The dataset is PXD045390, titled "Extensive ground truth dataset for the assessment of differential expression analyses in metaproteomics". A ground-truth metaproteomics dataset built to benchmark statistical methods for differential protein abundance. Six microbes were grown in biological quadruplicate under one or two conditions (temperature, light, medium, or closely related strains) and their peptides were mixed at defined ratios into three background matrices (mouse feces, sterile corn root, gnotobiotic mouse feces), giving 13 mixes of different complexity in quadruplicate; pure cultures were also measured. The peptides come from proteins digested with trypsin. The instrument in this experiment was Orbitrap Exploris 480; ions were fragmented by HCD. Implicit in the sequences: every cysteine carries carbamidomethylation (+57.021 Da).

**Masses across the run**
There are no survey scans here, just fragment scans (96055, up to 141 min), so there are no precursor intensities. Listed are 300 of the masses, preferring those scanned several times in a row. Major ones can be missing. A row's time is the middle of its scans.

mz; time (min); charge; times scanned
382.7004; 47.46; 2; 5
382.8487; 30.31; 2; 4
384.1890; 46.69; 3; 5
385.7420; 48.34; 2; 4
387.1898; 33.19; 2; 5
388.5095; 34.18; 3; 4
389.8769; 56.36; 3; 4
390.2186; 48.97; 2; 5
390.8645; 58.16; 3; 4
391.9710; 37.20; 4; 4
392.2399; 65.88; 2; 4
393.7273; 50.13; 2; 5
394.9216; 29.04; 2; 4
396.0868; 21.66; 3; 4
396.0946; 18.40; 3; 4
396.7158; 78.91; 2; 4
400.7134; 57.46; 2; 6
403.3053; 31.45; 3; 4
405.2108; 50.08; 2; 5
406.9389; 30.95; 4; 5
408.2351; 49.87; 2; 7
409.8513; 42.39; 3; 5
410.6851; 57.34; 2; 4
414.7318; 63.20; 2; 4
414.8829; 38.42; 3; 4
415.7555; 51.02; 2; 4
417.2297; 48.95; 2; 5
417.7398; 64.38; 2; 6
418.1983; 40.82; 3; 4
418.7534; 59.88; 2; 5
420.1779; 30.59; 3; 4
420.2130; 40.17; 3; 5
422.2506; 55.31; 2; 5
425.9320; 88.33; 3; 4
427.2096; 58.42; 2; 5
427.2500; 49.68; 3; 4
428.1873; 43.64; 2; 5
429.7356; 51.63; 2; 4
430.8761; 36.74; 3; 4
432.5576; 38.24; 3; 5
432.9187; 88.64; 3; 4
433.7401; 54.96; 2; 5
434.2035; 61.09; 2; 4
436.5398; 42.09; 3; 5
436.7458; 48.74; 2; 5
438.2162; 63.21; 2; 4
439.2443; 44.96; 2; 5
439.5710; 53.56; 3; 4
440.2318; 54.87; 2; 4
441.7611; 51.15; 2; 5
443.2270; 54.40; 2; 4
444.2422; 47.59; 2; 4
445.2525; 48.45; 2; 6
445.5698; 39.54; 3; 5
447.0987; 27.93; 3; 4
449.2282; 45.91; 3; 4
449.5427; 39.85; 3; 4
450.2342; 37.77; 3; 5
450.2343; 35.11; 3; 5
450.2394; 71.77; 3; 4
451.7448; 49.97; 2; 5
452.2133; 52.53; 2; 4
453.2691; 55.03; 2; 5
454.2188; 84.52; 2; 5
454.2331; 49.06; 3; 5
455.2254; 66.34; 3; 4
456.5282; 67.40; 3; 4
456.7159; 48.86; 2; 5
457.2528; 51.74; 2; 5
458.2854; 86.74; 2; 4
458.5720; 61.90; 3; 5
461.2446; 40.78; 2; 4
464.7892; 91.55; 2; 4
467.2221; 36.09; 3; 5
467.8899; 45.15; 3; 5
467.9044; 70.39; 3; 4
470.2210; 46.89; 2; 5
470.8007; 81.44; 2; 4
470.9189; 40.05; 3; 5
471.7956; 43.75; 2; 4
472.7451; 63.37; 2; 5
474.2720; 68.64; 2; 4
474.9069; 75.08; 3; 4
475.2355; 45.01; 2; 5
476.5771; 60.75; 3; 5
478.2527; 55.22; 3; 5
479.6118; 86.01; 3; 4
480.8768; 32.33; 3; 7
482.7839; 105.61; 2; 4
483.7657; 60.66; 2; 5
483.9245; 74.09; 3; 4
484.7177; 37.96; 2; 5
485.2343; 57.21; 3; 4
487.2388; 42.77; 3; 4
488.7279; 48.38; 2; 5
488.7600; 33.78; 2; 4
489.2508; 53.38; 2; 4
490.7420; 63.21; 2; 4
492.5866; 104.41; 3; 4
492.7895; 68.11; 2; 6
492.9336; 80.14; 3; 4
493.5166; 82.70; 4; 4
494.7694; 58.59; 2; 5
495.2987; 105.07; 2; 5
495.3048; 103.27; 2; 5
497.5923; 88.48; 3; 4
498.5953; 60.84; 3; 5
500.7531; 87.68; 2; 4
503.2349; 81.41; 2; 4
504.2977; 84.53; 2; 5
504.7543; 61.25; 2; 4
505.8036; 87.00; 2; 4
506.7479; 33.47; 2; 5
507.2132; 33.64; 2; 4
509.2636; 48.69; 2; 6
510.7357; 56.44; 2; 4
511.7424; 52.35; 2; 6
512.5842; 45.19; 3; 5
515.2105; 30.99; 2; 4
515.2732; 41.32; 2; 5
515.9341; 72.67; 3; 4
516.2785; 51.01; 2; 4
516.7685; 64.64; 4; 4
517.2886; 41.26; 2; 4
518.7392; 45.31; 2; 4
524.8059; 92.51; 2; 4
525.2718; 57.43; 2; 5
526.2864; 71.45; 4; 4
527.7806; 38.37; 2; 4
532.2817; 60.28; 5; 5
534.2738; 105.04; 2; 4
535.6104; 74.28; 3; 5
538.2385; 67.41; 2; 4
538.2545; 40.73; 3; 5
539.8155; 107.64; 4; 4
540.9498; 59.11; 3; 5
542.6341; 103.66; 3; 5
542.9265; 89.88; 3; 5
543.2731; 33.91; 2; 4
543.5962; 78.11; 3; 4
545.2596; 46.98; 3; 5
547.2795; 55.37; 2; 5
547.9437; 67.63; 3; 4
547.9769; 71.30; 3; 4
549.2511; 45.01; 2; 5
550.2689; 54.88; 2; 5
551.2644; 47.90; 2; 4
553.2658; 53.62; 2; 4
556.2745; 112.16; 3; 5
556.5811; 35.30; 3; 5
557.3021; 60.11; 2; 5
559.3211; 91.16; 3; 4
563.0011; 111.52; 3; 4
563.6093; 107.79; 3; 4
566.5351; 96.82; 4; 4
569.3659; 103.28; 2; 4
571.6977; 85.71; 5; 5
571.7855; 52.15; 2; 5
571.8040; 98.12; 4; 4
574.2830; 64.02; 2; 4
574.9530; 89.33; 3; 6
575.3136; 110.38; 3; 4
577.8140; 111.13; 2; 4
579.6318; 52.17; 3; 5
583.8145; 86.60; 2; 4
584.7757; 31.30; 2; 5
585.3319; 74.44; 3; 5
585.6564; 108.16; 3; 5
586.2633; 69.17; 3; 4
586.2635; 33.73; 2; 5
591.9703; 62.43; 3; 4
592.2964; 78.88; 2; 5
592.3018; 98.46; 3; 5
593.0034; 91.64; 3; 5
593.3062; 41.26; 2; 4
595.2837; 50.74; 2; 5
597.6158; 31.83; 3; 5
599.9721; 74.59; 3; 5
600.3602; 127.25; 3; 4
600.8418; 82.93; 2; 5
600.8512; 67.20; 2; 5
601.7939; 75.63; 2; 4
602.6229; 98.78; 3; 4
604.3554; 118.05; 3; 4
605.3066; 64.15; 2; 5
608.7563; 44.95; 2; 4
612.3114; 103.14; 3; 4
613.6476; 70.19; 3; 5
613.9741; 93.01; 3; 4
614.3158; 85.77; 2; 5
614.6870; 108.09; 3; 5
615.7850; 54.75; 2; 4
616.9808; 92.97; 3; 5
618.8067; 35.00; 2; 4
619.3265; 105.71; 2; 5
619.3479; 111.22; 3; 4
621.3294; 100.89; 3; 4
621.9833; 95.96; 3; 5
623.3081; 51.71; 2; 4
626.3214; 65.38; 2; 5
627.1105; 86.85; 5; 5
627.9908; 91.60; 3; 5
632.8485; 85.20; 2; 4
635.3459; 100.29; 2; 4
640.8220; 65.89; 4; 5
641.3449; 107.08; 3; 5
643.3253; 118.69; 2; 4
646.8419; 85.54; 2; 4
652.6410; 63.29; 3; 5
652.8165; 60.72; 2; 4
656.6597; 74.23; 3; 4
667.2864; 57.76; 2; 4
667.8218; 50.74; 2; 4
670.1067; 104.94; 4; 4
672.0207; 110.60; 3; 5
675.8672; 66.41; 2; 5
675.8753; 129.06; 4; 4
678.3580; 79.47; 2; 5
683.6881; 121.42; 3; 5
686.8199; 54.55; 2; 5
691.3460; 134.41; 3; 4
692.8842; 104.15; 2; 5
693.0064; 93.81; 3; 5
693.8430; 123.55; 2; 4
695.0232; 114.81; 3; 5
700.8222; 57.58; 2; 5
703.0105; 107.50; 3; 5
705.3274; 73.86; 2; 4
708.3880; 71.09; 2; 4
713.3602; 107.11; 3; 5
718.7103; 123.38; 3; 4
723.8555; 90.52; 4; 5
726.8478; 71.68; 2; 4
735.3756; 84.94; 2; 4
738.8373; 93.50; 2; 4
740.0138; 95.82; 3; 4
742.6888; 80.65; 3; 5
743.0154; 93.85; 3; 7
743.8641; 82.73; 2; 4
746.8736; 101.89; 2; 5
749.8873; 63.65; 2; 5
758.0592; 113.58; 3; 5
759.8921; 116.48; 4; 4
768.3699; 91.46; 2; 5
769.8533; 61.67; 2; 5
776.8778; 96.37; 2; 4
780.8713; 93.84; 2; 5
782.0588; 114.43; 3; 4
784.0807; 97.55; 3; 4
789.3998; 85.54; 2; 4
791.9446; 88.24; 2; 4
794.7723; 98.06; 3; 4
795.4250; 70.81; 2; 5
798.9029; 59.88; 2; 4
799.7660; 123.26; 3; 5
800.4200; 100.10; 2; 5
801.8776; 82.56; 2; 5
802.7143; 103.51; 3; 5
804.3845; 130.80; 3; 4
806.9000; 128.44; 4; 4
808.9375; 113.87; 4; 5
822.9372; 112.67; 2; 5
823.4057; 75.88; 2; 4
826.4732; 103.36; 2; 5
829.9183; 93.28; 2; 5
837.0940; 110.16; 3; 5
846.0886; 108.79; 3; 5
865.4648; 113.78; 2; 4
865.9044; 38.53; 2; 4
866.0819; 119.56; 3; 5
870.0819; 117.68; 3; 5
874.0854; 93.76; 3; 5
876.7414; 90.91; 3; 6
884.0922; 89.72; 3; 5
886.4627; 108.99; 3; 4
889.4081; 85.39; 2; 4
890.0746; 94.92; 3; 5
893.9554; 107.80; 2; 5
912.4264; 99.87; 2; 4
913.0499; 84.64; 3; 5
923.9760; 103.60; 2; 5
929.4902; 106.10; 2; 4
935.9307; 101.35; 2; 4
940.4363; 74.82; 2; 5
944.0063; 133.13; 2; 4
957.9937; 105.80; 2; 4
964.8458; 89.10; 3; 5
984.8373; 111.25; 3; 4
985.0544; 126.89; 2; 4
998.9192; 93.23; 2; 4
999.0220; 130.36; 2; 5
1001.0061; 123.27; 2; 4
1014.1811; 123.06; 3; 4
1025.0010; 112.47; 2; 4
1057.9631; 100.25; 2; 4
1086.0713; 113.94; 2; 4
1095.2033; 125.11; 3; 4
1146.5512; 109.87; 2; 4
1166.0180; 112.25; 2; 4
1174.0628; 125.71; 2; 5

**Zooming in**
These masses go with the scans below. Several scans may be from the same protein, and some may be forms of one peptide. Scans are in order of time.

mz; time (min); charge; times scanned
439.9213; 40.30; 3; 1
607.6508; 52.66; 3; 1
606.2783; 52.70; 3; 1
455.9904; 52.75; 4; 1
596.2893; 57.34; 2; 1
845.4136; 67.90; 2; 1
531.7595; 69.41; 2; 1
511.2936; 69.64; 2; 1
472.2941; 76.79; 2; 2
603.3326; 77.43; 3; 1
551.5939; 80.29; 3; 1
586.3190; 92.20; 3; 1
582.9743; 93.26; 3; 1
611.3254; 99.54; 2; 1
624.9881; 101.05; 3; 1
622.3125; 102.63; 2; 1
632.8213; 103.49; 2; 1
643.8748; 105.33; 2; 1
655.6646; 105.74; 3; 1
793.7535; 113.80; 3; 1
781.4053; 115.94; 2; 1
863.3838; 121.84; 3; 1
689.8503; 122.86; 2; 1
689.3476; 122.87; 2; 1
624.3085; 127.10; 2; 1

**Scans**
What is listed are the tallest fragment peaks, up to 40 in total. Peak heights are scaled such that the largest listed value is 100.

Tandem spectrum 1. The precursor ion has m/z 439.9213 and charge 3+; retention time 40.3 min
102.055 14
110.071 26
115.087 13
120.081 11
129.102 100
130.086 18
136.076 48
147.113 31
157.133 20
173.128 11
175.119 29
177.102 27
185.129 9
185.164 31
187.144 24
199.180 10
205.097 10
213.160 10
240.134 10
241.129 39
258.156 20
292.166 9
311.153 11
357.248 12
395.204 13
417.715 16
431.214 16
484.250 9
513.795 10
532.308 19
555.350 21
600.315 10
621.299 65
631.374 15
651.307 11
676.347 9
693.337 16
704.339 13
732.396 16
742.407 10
Ion assignments: y1 +K at 147.113, y3 +PI at 357.248, y5 +PT at 555.350, y9^2 at 513.795, b2 +YK at 292.166, y1-H2O at 129.102, y1-NH3 at 130.086, immonium E at 102.055, immonium Y at 136.076
Ranked matches:
1. YKVDEKPTPIK | 90%
Source protein: Protein-methionine-sulfoxide reductase catalytic subunit MsrP (msrP, Q1MIB3, Rhizobium johnstonii)

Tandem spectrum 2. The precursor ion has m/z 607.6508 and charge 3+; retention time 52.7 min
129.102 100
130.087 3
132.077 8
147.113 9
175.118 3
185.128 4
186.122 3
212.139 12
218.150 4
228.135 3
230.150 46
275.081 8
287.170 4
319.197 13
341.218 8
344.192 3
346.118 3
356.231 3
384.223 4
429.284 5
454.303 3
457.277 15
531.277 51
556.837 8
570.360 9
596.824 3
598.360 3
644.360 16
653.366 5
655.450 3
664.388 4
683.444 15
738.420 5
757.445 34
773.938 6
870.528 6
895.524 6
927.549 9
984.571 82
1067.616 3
Ion assignments: y1 +R at 175.118, y6 at 664.388, y11^2 at 596.824, y12^2 +I at 653.366, y14^2 +AV at 738.420, y15^2 +A at 773.938, b2 +NC at 275.081, b3 +A at 346.118, y12-H2O^2 at 644.360
Ranked matches:
1. NCAAVIVDEGKGPVVHR | 90%
Source protein: Hydroxylchloroatrazine ethylaminohydrolase (atzB, Q1M7H0, Rhizobium johnstonii)
Probable co-eluting peptide: TKGGIIIPDTAK (2+), giving y1 at 147.113, y2 at 218.150, b2 at 230.150, b3 at 287.170, y3 at 319.197, b4 at 344.192, b5 at 457.277, y5 at 531.277, b6 at 570.360, b7 at 683.444, y7 at 757.445, y8 at 870.528, b9 at 895.524, y9 at 927.549, y10 at 984.571

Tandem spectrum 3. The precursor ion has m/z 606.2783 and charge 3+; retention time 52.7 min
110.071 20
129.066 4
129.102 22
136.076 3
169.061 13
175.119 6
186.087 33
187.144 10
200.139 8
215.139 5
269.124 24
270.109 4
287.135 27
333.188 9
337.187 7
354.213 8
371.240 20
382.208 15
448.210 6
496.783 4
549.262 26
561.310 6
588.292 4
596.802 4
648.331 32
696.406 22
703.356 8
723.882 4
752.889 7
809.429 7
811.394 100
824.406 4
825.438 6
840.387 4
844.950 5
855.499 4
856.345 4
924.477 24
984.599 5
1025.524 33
Ion assignments: y1 +R at 175.119, y6 at 824.406, y14^2 at 840.387, b8 at 856.345, b3-H2O^2 at 169.061, b5-H2O^2 at 270.109, immonium H at 110.071, immonium Y at 136.076
Ranked matches:
1. HGCTTALDHQYNFPR | 90%
Source protein: Hydroxylchloroatrazine ethylaminohydrolase (atzB, Q1M7H0, Rhizobium johnstonii)
Probable co-eluting peptide: GQTIYVTDASR (2+), giving b2 at 186.087, b3 at 287.135, y3 at 333.188, y5 at 549.262, y6 at 648.331, y7 at 811.394, y8 at 924.477, y9 at 1025.524

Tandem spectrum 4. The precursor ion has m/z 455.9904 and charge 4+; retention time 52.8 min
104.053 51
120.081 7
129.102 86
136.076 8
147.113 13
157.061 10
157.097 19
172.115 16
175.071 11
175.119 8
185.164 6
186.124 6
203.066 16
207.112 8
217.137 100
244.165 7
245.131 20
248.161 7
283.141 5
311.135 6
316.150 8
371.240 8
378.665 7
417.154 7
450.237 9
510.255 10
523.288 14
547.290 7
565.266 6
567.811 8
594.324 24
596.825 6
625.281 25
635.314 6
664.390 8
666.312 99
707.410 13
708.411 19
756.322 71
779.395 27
Same neutral mass as scan 2, at another charge and at about the same time. Recurring here: scan 2's y1, y6 and y11^2.
Ion assignments: y1 +R at 175.119, y6 at 664.390, y10^2 at 547.290, y11^2 +V at 596.825, b4 at 417.154
Ranked matches:
1. NCAAVIVDEGKGPVVHR | 90%
Source protein: Hydroxylchloroatrazine ethylaminohydrolase (atzB, Q1M7H0, Rhizobium johnstonii)
Probable co-eluting peptide: MITDMATK (2+), giving y1 at 147.113, b2 at 245.131, y2 at 248.161, y4 at 450.237, y5 at 565.266, y6 at 666.312, y7 at 779.395

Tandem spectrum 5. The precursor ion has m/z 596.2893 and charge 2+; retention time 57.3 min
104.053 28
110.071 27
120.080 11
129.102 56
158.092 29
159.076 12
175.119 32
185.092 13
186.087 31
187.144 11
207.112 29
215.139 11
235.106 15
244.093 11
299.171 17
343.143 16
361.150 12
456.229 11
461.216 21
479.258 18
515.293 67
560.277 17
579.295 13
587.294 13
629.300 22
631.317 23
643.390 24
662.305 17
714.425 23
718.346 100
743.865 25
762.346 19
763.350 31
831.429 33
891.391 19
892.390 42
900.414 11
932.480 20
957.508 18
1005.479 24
Ion assignments: y1 +R at 175.119, y5 at 560.277, y6 +A at 631.317, y7 +S at 718.346, y8 +I at 831.429, y9 +T at 932.480, b4 at 361.150, y1-NH3 at 158.092, b4-H2O at 343.143, b5-H2O at 456.229, precursor-H2O^2 at 587.294, immonium M at 104.053
Ranked matches:
1. AGMTISAVGNDR | 90%
Source protein: ATP phosphoribosyltransferase (hisG, Q1MKX8, Rhizobium johnstonii)

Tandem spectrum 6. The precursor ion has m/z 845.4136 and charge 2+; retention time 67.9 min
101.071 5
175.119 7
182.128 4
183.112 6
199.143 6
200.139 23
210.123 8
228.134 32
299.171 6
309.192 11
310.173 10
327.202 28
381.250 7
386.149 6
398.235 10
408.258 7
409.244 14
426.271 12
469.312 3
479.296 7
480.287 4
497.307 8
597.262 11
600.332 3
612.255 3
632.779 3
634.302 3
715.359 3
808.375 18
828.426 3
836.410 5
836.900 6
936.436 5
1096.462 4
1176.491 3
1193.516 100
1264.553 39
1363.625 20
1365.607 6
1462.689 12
Ion assignments: y1 +R at 175.119, y4 +NCY at 612.255, y6 +PV at 808.375, y7 +Q at 936.436, y8 +C at 1096.462, y9 +P at 1193.516, y9^2 at 597.262, y10 +A at 1264.553, y10^2 at 632.779, y11 +V at 1363.625, y12 +V at 1462.689, b2 +QV at 228.134, b3 +V at 327.202, b4 +V at 426.271, b5 +A at 497.307, y9-NH3 at 1176.491, b2-H2O at 210.123, b3-H2O at 309.192, b3-NH3 at 310.173, b4-H2O at 408.258, b4-NH3 at 409.244, b5-H2O at 479.296, a1 at 101.071, a2 at 200.139, a5 at 469.312, precursor-H2O^2 at 836.410, precursor-NH3^2 at 836.900, VV internal at 199.143, PCQ internal at 386.149
Ranked matches:
1. QVVVAPCQPVNCYR | 99%
Source protein: Hydroxylchloroatrazine ethylaminohydrolase (atzB, Q1M7H0, Rhizobium johnstonii)

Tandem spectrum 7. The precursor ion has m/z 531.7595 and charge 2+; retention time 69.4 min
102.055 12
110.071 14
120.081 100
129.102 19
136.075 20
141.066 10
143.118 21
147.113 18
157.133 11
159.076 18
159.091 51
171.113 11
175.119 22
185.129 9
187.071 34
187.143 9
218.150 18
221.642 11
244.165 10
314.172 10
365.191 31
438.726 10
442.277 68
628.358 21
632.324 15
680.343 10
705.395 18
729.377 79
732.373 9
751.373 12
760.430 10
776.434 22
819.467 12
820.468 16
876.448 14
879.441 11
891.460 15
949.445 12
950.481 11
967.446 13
Ion assignments: y1 +K at 147.113, y2 +A at 218.150, y6 at 632.324, y7 +P at 729.377, y7^2 at 365.191, y8 +F at 876.448, y8^2 at 438.726, b2 +GE at 187.071, y1-H2O at 129.102, a2 at 159.076, GL-CO internal at 143.118, GL internal at 171.113, immonium E at 102.055, immonium F at 120.081
Ranked matches:
1. GEFPGLDEAK | 99%
Source protein: Hydroxylchloroatrazine ethylaminohydrolase (atzB, Q1M7H0, Rhizobium johnstonii)

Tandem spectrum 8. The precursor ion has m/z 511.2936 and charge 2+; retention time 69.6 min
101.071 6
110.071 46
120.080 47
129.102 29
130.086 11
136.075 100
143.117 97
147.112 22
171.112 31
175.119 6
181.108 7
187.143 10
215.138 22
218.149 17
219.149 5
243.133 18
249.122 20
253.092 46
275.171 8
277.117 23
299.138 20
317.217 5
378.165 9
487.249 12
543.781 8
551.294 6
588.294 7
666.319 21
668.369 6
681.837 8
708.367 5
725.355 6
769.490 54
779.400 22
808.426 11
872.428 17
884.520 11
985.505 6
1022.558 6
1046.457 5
Ion assignments: y1 +R at 175.119, y7 at 769.490, y8 +D at 884.520, b2 +HD at 253.092, immonium H at 110.071
Ranked matches:
1. HDPLSLIAR | 90%
Source protein: Hydroxylchloroatrazine ethylaminohydrolase (atzB, Q1M7H0, Rhizobium johnstonii)

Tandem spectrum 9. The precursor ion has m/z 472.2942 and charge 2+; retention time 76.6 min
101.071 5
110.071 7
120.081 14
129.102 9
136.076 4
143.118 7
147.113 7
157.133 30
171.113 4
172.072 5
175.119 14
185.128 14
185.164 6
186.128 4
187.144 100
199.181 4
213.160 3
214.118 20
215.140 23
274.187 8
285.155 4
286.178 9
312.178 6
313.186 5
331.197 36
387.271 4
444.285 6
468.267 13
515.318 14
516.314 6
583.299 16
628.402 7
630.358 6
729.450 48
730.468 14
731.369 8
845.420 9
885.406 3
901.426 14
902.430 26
Ion assignments: y1 +K at 147.113, y3 +PS at 331.197, y4 +L at 444.285, y5 +A at 515.318, y6 +I at 628.402, y7 +T at 729.450, b2 +TI at 215.140, y1-H2O at 129.102, y3-H2O at 313.186, a2 at 187.144, IA-CO internal at 157.133, IA internal at 185.128, TIA internal at 286.178
Ranked matches:
1. TITIALPSK | 99%
Source protein: ATP phosphoribosyltransferase (hisG, Q1MKX8, Rhizobium johnstonii)

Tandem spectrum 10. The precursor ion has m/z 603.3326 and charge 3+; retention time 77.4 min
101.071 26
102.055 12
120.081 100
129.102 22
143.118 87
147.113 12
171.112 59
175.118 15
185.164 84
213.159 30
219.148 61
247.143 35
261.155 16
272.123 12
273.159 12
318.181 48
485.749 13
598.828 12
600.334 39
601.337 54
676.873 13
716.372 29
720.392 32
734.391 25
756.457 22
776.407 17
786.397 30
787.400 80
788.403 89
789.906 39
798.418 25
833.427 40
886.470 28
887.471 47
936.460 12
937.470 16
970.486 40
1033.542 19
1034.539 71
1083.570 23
Ion assignments: y1 +R at 175.118, y7 at 833.427, y8 +H at 970.486, y8^2 at 485.749, y9 +L at 1083.570, y10^2 +I at 598.828, y12^2 +GV at 676.873, y13^2 +D at 734.391, y14^2 +Q at 798.418, b2 +VL at 213.159, y14-NH3^2 at 789.906, a2 at 185.164, DGV internal at 272.123, immonium Q at 101.071
Ranked matches:
1. VLQDGVILHSQACLVR | 99%
Source protein: ATP phosphoribosyltransferase (hisG, Q1MKX8, Rhizobium johnstonii)

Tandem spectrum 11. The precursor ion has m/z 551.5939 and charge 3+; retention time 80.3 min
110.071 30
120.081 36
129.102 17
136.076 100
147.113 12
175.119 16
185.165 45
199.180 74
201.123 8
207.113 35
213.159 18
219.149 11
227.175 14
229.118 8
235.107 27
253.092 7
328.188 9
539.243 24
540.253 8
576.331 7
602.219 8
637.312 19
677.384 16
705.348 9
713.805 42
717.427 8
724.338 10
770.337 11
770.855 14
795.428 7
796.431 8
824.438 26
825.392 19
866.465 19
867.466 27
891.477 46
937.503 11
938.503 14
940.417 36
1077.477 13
Ion assignments: y1 +R at 175.119, y5 at 637.312, y6 +S at 724.338, y7 +T at 825.392, y8 +D at 940.417, y9 +H at 1077.477, y9^2 at 539.243, y12^2 +DAY at 713.805, b2 +LI at 227.175, a2 at 199.180, ID-CO internal at 201.123, AY-CO internal at 207.113, ID internal at 229.118, AY internal at 235.107, HD internal at 253.092, immonium H at 110.071, immonium F at 120.081, immonium Y at 136.076
Ranked matches:
1. LIDAYHDTSPFSMR | 99%
Source protein: Hydroxylchloroatrazine ethylaminohydrolase (atzB, Q1M7H0, Rhizobium johnstonii)

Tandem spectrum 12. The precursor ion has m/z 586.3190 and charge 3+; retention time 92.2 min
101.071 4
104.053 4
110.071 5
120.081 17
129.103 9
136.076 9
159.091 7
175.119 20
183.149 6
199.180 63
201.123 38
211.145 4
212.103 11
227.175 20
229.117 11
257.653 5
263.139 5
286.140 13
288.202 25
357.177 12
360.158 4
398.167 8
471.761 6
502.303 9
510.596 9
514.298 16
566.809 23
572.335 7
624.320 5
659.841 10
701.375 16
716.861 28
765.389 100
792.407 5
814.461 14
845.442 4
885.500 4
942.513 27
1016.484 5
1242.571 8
Ion assignments: no ion series assigned
Ranked matches: no confident match

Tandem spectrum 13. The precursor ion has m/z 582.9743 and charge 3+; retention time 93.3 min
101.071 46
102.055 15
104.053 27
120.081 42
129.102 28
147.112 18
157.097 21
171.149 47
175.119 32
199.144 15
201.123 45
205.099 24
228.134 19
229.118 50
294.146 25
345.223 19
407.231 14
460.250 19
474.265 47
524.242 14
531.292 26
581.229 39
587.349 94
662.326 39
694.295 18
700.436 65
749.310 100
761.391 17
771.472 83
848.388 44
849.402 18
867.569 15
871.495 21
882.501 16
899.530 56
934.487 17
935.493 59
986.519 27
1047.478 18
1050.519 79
Ion assignments: y1 +R at 175.119, y3 +AV at 345.223, y4 +E at 474.265, y5 +I at 587.349, y6 +I at 700.436, y7 +A at 771.472, y8 +Q at 899.530, b6 at 581.229, b8 +PA at 749.310, b9 +V at 848.388, b11 +QA at 1047.478, b11^2 at 524.242, y8-NH3 at 882.501, a1 at 102.055, VQ internal at 228.134, immonium Q at 101.071
Ranked matches:
1. EGHAGEPAVQAIIEAVR | 99%
Source protein: ATP phosphoribosyltransferase (hisG, Q1MKX8, Rhizobium johnstonii)

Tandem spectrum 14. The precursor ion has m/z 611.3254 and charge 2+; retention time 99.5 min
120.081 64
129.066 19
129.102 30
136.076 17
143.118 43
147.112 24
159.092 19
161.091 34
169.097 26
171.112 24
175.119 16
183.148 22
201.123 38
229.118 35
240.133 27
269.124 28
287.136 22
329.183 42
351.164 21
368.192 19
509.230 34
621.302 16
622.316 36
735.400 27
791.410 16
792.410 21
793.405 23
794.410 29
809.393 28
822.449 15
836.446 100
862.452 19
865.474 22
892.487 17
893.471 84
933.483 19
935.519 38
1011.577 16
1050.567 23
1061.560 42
Ion assignments: no ion series assigned
Ranked matches: not identified

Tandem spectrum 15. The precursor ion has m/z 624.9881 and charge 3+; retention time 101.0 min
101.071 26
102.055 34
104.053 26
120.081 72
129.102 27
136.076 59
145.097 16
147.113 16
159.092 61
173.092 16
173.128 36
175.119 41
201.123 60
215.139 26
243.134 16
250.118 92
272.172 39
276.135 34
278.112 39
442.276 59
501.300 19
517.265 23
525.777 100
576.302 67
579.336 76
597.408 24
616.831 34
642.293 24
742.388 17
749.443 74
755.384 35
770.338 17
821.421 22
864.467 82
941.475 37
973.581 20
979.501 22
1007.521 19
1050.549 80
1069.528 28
Ion assignments: y1 +R at 175.119, y5 at 642.293, y6 +I at 755.384, y8 +SV at 941.475, y9 +Q at 1069.528, b2 +NY at 278.112, a2 at 250.118, immonium Q at 101.071, immonium Y at 136.076
Ranked matches:
1. NYIAQTLQSVIDQSHR | 90%
Source protein: UDP-hexose transferase (exoU, Q1MD55, Rhizobium johnstonii)

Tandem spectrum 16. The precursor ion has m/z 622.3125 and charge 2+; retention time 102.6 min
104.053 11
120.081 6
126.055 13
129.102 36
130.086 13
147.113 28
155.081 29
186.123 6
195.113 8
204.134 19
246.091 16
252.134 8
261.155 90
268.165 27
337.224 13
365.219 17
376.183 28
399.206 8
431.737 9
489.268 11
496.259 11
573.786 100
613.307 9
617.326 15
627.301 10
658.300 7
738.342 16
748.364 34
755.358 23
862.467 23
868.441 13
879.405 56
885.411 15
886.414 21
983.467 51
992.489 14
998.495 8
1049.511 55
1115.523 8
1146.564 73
Ion assignments: no ion series assigned
Ranked matches: no peptide assigned

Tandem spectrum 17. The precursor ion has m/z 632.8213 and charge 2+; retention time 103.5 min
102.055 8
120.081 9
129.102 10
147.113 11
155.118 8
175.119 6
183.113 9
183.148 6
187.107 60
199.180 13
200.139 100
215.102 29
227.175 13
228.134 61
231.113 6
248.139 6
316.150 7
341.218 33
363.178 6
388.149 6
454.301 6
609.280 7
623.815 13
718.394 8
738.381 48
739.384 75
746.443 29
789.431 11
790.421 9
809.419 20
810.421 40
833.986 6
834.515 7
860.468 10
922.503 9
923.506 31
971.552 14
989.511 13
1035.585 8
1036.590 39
Ion assignments: y1 +R at 175.119, y3 +GM at 363.178, y6 +ELL at 718.394, y7 +A at 789.431, y8 +A at 860.468, y9 +E at 989.511, b3-NH3 at 388.149, a2 at 248.139, precursor-H2O^2 at 623.815, immonium E at 102.055, immonium F at 120.081
Ranked matches:
1. QFEAAELLGMR | 90%
Source protein: Hydroxylchloroatrazine ethylaminohydrolase (atzB, Q1M7H0, Rhizobium johnstonii)
Probable co-eluting peptide: NILLAPPSYFK (2+), giving y1 at 147.113, b2 at 228.134, b3 at 341.218, b4 at 454.301, y6 at 738.381, y7 at 809.419, y8 at 922.503, y9 at 1035.585

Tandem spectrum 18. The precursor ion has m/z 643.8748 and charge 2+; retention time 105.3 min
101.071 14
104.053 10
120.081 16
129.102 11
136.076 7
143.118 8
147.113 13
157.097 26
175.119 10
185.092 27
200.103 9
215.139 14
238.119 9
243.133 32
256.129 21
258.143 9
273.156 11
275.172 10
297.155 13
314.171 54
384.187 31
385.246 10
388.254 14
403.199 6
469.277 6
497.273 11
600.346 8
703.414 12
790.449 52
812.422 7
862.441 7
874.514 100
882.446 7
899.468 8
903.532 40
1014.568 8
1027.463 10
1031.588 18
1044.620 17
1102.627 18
Ion assignments: y1 +R at 175.119, y8 at 874.514, y10 +AV at 1044.620, b2 +IE at 243.133, b3 +A at 314.171, a2 at 215.139, immonium Y at 136.076
Ranked matches:
1. IEAVPLGLVGYR | 90%
Source protein: UDP-hexose transferase (exoU, Q1MD55, Rhizobium johnstonii)

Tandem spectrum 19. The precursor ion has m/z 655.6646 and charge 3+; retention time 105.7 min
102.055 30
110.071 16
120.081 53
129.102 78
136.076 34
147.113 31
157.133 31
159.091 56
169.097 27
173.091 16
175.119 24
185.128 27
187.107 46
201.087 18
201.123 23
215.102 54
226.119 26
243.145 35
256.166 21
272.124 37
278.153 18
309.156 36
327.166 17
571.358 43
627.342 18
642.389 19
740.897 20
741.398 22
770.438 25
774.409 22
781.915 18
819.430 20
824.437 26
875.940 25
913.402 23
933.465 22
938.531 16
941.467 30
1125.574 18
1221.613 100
Ion assignments: y1 +K at 147.113, y2 +M at 278.153, y7 at 819.430, y11 at 1221.613, y14^2 +VNK at 781.915, y16^2 +GM at 875.940, y17^2 +D at 933.465, b2 +VD at 215.102, b3 +G at 272.124, y1-H2O at 129.102, a2 at 187.107, immonium E at 102.055, immonium F at 120.081
Ranked matches:
1. VDGMVNKPGTFDLEALMK | 90%
Source protein: Protein-methionine-sulfoxide reductase catalytic subunit MsrP (msrP, Q1MIB3, Rhizobium johnstonii)

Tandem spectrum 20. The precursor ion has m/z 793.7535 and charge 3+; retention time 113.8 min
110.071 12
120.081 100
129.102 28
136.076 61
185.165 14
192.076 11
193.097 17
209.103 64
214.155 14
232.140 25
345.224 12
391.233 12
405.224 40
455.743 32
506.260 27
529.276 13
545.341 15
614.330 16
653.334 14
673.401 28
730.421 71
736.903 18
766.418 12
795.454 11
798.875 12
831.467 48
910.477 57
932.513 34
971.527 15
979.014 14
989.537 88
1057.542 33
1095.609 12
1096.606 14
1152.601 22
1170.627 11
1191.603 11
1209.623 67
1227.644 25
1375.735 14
Ion assignments: y2 +GR at 232.140, y3 +L at 345.224, y5 +SL at 545.341, y7 +GA at 673.401, y8 +G at 730.421, y9 +T at 831.467, y10 +T at 932.513, y11 +G at 989.537, y12 +Y at 1152.601, y13 +G at 1209.623, b2 +AH at 209.103, b4 +PV at 405.224, b8 at 795.454, b9 +D at 910.477, b9^2 at 455.743, b10 +F at 1057.542, b10^2 at 529.276, b11 +L at 1170.627, b12 +G at 1227.644, b12^2 at 614.330, y11-H2O at 971.527, y13-H2O at 1191.603, y20-H2O^2 at 979.014, PVPP internal at 391.233, PPPVD internal at 506.260, immonium H at 110.071, immonium F at 120.081, immonium Y at 136.076
Ranked matches:
1. AHPVPPPVDFLGYGTTGGASLLGR | 99%
Source protein: Hydroxylchloroatrazine ethylaminohydrolase (atzB, Q1M7H0, Rhizobium johnstonii)

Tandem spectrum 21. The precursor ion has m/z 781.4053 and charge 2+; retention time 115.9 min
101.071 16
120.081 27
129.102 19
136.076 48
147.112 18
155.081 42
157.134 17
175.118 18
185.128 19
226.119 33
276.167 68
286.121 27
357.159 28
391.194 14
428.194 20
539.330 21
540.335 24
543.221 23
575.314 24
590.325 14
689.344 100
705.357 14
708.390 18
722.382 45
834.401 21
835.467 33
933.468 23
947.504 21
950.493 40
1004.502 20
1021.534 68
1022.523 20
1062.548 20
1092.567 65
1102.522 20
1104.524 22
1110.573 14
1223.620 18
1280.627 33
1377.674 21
Ion assignments: y1 +R at 175.118, y2 +T at 276.167, y3 +D at 391.194, y5 +AI at 575.314, y6 +F at 722.382, y7 +L at 835.467, y8 +D at 950.493, y9 +A at 1021.534, y10 +A at 1092.567, y12 +GM at 1280.627, y13 +P at 1377.674, y13^2 at 689.344, b2 +LA at 185.128, y6-NH3 at 705.357, y8-NH3 at 933.468, y9-NH3 at 1004.502, a2 at 157.134, PG internal at 155.081, APG internal at 226.119, PGM internal at 286.121, APGM internal at 357.159, PGMAA internal at 428.194, PGMAAD internal at 543.221, immonium F at 120.081
Ranked matches:
1. LAPGMAADLFAIDTR | 99%
Source protein: Hydroxylchloroatrazine ethylaminohydrolase (atzB, Q1M7H0, Rhizobium johnstonii)

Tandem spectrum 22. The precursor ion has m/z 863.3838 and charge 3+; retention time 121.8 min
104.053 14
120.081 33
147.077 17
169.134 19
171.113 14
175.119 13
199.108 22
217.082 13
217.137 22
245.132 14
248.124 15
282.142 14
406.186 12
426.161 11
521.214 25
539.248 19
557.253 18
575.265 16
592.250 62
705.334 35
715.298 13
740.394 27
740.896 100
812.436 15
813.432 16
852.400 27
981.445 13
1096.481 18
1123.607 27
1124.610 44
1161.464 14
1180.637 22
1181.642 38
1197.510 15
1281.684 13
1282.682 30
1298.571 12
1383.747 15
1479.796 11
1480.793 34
Ion assignments: y1 +R at 175.119, y3 +CA at 406.186, y4 +D at 521.214, y5 +A at 592.250, y6 +I at 705.334, y7 +F at 852.400, y8 +E at 981.445, y9 +D at 1096.481, y10 +T at 1197.510, y11 +T at 1298.571, b2 +SE at 217.082, b6 at 575.265, b6-H2O at 557.253, PDEMLE internal at 715.298, immonium M at 104.053, immonium F at 120.081
Ranked matches:
1. SEGSTIPDEMLETTDEFIADCAR at M+1 | 99%
Source protein: Hydroxylchloroatrazine ethylaminohydrolase (atzB, Q1M7H0, Rhizobium johnstonii)

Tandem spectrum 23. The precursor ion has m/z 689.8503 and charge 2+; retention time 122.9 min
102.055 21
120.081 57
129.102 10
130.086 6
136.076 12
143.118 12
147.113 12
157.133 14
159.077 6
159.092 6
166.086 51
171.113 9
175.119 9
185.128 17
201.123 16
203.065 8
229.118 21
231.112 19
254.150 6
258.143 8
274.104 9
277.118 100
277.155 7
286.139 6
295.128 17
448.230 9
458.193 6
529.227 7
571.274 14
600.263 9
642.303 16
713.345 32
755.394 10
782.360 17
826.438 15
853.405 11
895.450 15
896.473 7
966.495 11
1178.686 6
Ion assignments: y1 +F at 166.086, y2 +E at 295.128, b2 +LA at 185.128, b6 at 571.274, b7 +A at 642.303, b8 +A at 713.345, y2-H2O at 277.118, b10-H2O at 895.450, b11-H2O at 966.495, a2 at 157.133, AV-CO internal at 143.118, SA internal at 159.077, AV internal at 171.113, LS internal at 201.123, VE internal at 229.118, SAV internal at 258.143, immonium E at 102.055, immonium F at 120.081
Ranked matches:
1. LAADAEAALSAVEF at M+1 | 99%
Source protein: Hydroxylchloroatrazine ethylaminohydrolase (atzB, Q1M7H0, Rhizobium johnstonii)

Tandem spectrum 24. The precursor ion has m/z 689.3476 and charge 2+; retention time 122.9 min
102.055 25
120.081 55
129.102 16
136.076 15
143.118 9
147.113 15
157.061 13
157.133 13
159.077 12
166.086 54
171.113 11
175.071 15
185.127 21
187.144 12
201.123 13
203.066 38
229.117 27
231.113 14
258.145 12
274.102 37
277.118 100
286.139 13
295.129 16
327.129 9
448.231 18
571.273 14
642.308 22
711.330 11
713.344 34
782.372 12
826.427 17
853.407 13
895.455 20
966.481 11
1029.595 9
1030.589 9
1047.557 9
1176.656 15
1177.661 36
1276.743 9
Ion assignments: y1 +F at 166.086, y2 +E at 295.129, b2 +LA at 185.127, b6 at 571.273, b7 +A at 642.308, b8 +A at 713.344, b9 +L at 826.427, y2-H2O at 277.118, b10-H2O at 895.455, b11-H2O at 966.481, a2 at 157.133, AV-CO internal at 143.118, SA internal at 159.077, AV internal at 171.113, LS internal at 201.123, VE internal at 229.117, SAV internal at 258.145, immonium E at 102.055, immonium F at 120.081
Ranked matches:
1. LAADAEAALSAVEF | 99%
Source protein: Hydroxylchloroatrazine ethylaminohydrolase (atzB, Q1M7H0, Rhizobium johnstonii)

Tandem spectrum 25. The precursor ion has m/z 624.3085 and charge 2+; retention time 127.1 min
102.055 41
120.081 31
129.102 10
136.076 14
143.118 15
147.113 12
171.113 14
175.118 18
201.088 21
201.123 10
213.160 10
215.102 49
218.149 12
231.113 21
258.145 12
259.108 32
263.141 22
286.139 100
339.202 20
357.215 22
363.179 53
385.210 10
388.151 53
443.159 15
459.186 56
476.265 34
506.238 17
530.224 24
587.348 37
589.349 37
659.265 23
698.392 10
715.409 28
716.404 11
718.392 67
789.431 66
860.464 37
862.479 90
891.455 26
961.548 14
Compared with scan 17, this peptide measures about 17.03 Da lighter. Recurring here: that scan's y1, y3, y6, y7 and y8.
Ion assignments: y1 +R at 175.118, y3 +GM at 363.179, y4 +L at 476.265, y5 +L at 589.349, y6 +E at 718.392, y7 +A at 789.431, y8 +A at 860.464, b2 +(-17.03)-QF at 259.108, b3 +E at 388.151, b4 +A at 459.186, b5 +A at 530.224, b6 +E at 659.265, a2 at 231.113, LG-CO internal at 143.118, LG internal at 171.113, EA internal at 201.088, AAEL internal at 385.210, immonium E at 102.055, immonium F at 120.081
Ranked matches:
1. (-17.03)-QFEAAELLGMR | 99%
Source protein: Hydroxylchloroatrazine ethylaminohydrolase (atzB, Q1M7H0, Rhizobium johnstonii)

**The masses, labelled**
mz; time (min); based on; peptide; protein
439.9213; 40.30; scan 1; YKVDEKPTPIK; msrP
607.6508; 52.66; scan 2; NCAAVIVDEGKGPVVHR; atzB
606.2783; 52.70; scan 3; HGCTTALDHQYNFPR; atzB
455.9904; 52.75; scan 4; NCAAVIVDEGKGPVVHR; atzB
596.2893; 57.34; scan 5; AGMTISAVGNDR; hisG
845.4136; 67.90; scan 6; QVVVAPCQPVNCYR; atzB
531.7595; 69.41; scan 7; GEFPGLDEAK; atzB
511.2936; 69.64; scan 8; HDPLSLIAR; atzB
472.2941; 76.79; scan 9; TITIALPSK; hisG
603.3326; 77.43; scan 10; VLQDGVILHSQACLVR; hisG
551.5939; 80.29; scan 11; LIDAYHDTSPFSMR; atzB
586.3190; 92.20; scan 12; unassigned; -
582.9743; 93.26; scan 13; EGHAGEPAVQAIIEAVR; hisG
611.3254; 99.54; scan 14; unassigned; -
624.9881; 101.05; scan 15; NYIAQTLQSVIDQSHR; exoU
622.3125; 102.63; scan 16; unassigned; -
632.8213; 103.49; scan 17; QFEAAELLGMR; atzB
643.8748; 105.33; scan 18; IEAVPLGLVGYR; exoU
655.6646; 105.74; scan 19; VDGMVNKPGTFDLEALMK; msrP
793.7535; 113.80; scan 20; AHPVPPPVDFLGYGTTGGASLLGR; atzB
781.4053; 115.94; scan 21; LAPGMAADLFAIDTR; atzB
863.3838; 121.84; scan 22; SEGSTIPDEMLETTDEFIADCAR at M+1; atzB
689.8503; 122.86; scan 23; LAADAEAALSAVEF at M+1; atzB
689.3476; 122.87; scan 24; LAADAEAALSAVEF; atzB
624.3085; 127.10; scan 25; (-17.03)-QFEAAELLGMR; atzB

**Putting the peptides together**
- Scans 1 and 19: 2 peptides of Protein-methionine-sulfoxide reductase catalytic subunit MsrP (msrP, Q1MIB3, Rhizobium johnstonii). These scans cover residues 74-84 and 118-135 of its 334 residues.
- Scans 2, 3, 4, 6, 7, 8, 11, 17, 20, 21, 22, 23, 24 and 25: 11 peptides of Hydroxylchloroatrazine ethylaminohydrolase (atzB, Q1M7H0, Rhizobium johnstonii). These scans cover residues 8-24, 123-137, 147-157, 170-220, 355-378, 384-398, 407-415 and 436-459 of its 459 residues.
- Scans 5, 9, 10 and 13: 4 peptides of ATP phosphoribosyltransferase (hisG, Q1MKX8, Rhizobium johnstonii). These scans cover residues 2-10, 24-35, 193-208 and 212-228 of its 231 residues.
- Scans 15 and 18: 2 peptides of UDP-hexose transferase (exoU, Q1MD55, Rhizobium johnstonii). These scans cover residues 25-40 and 208-219 of its 374 residues.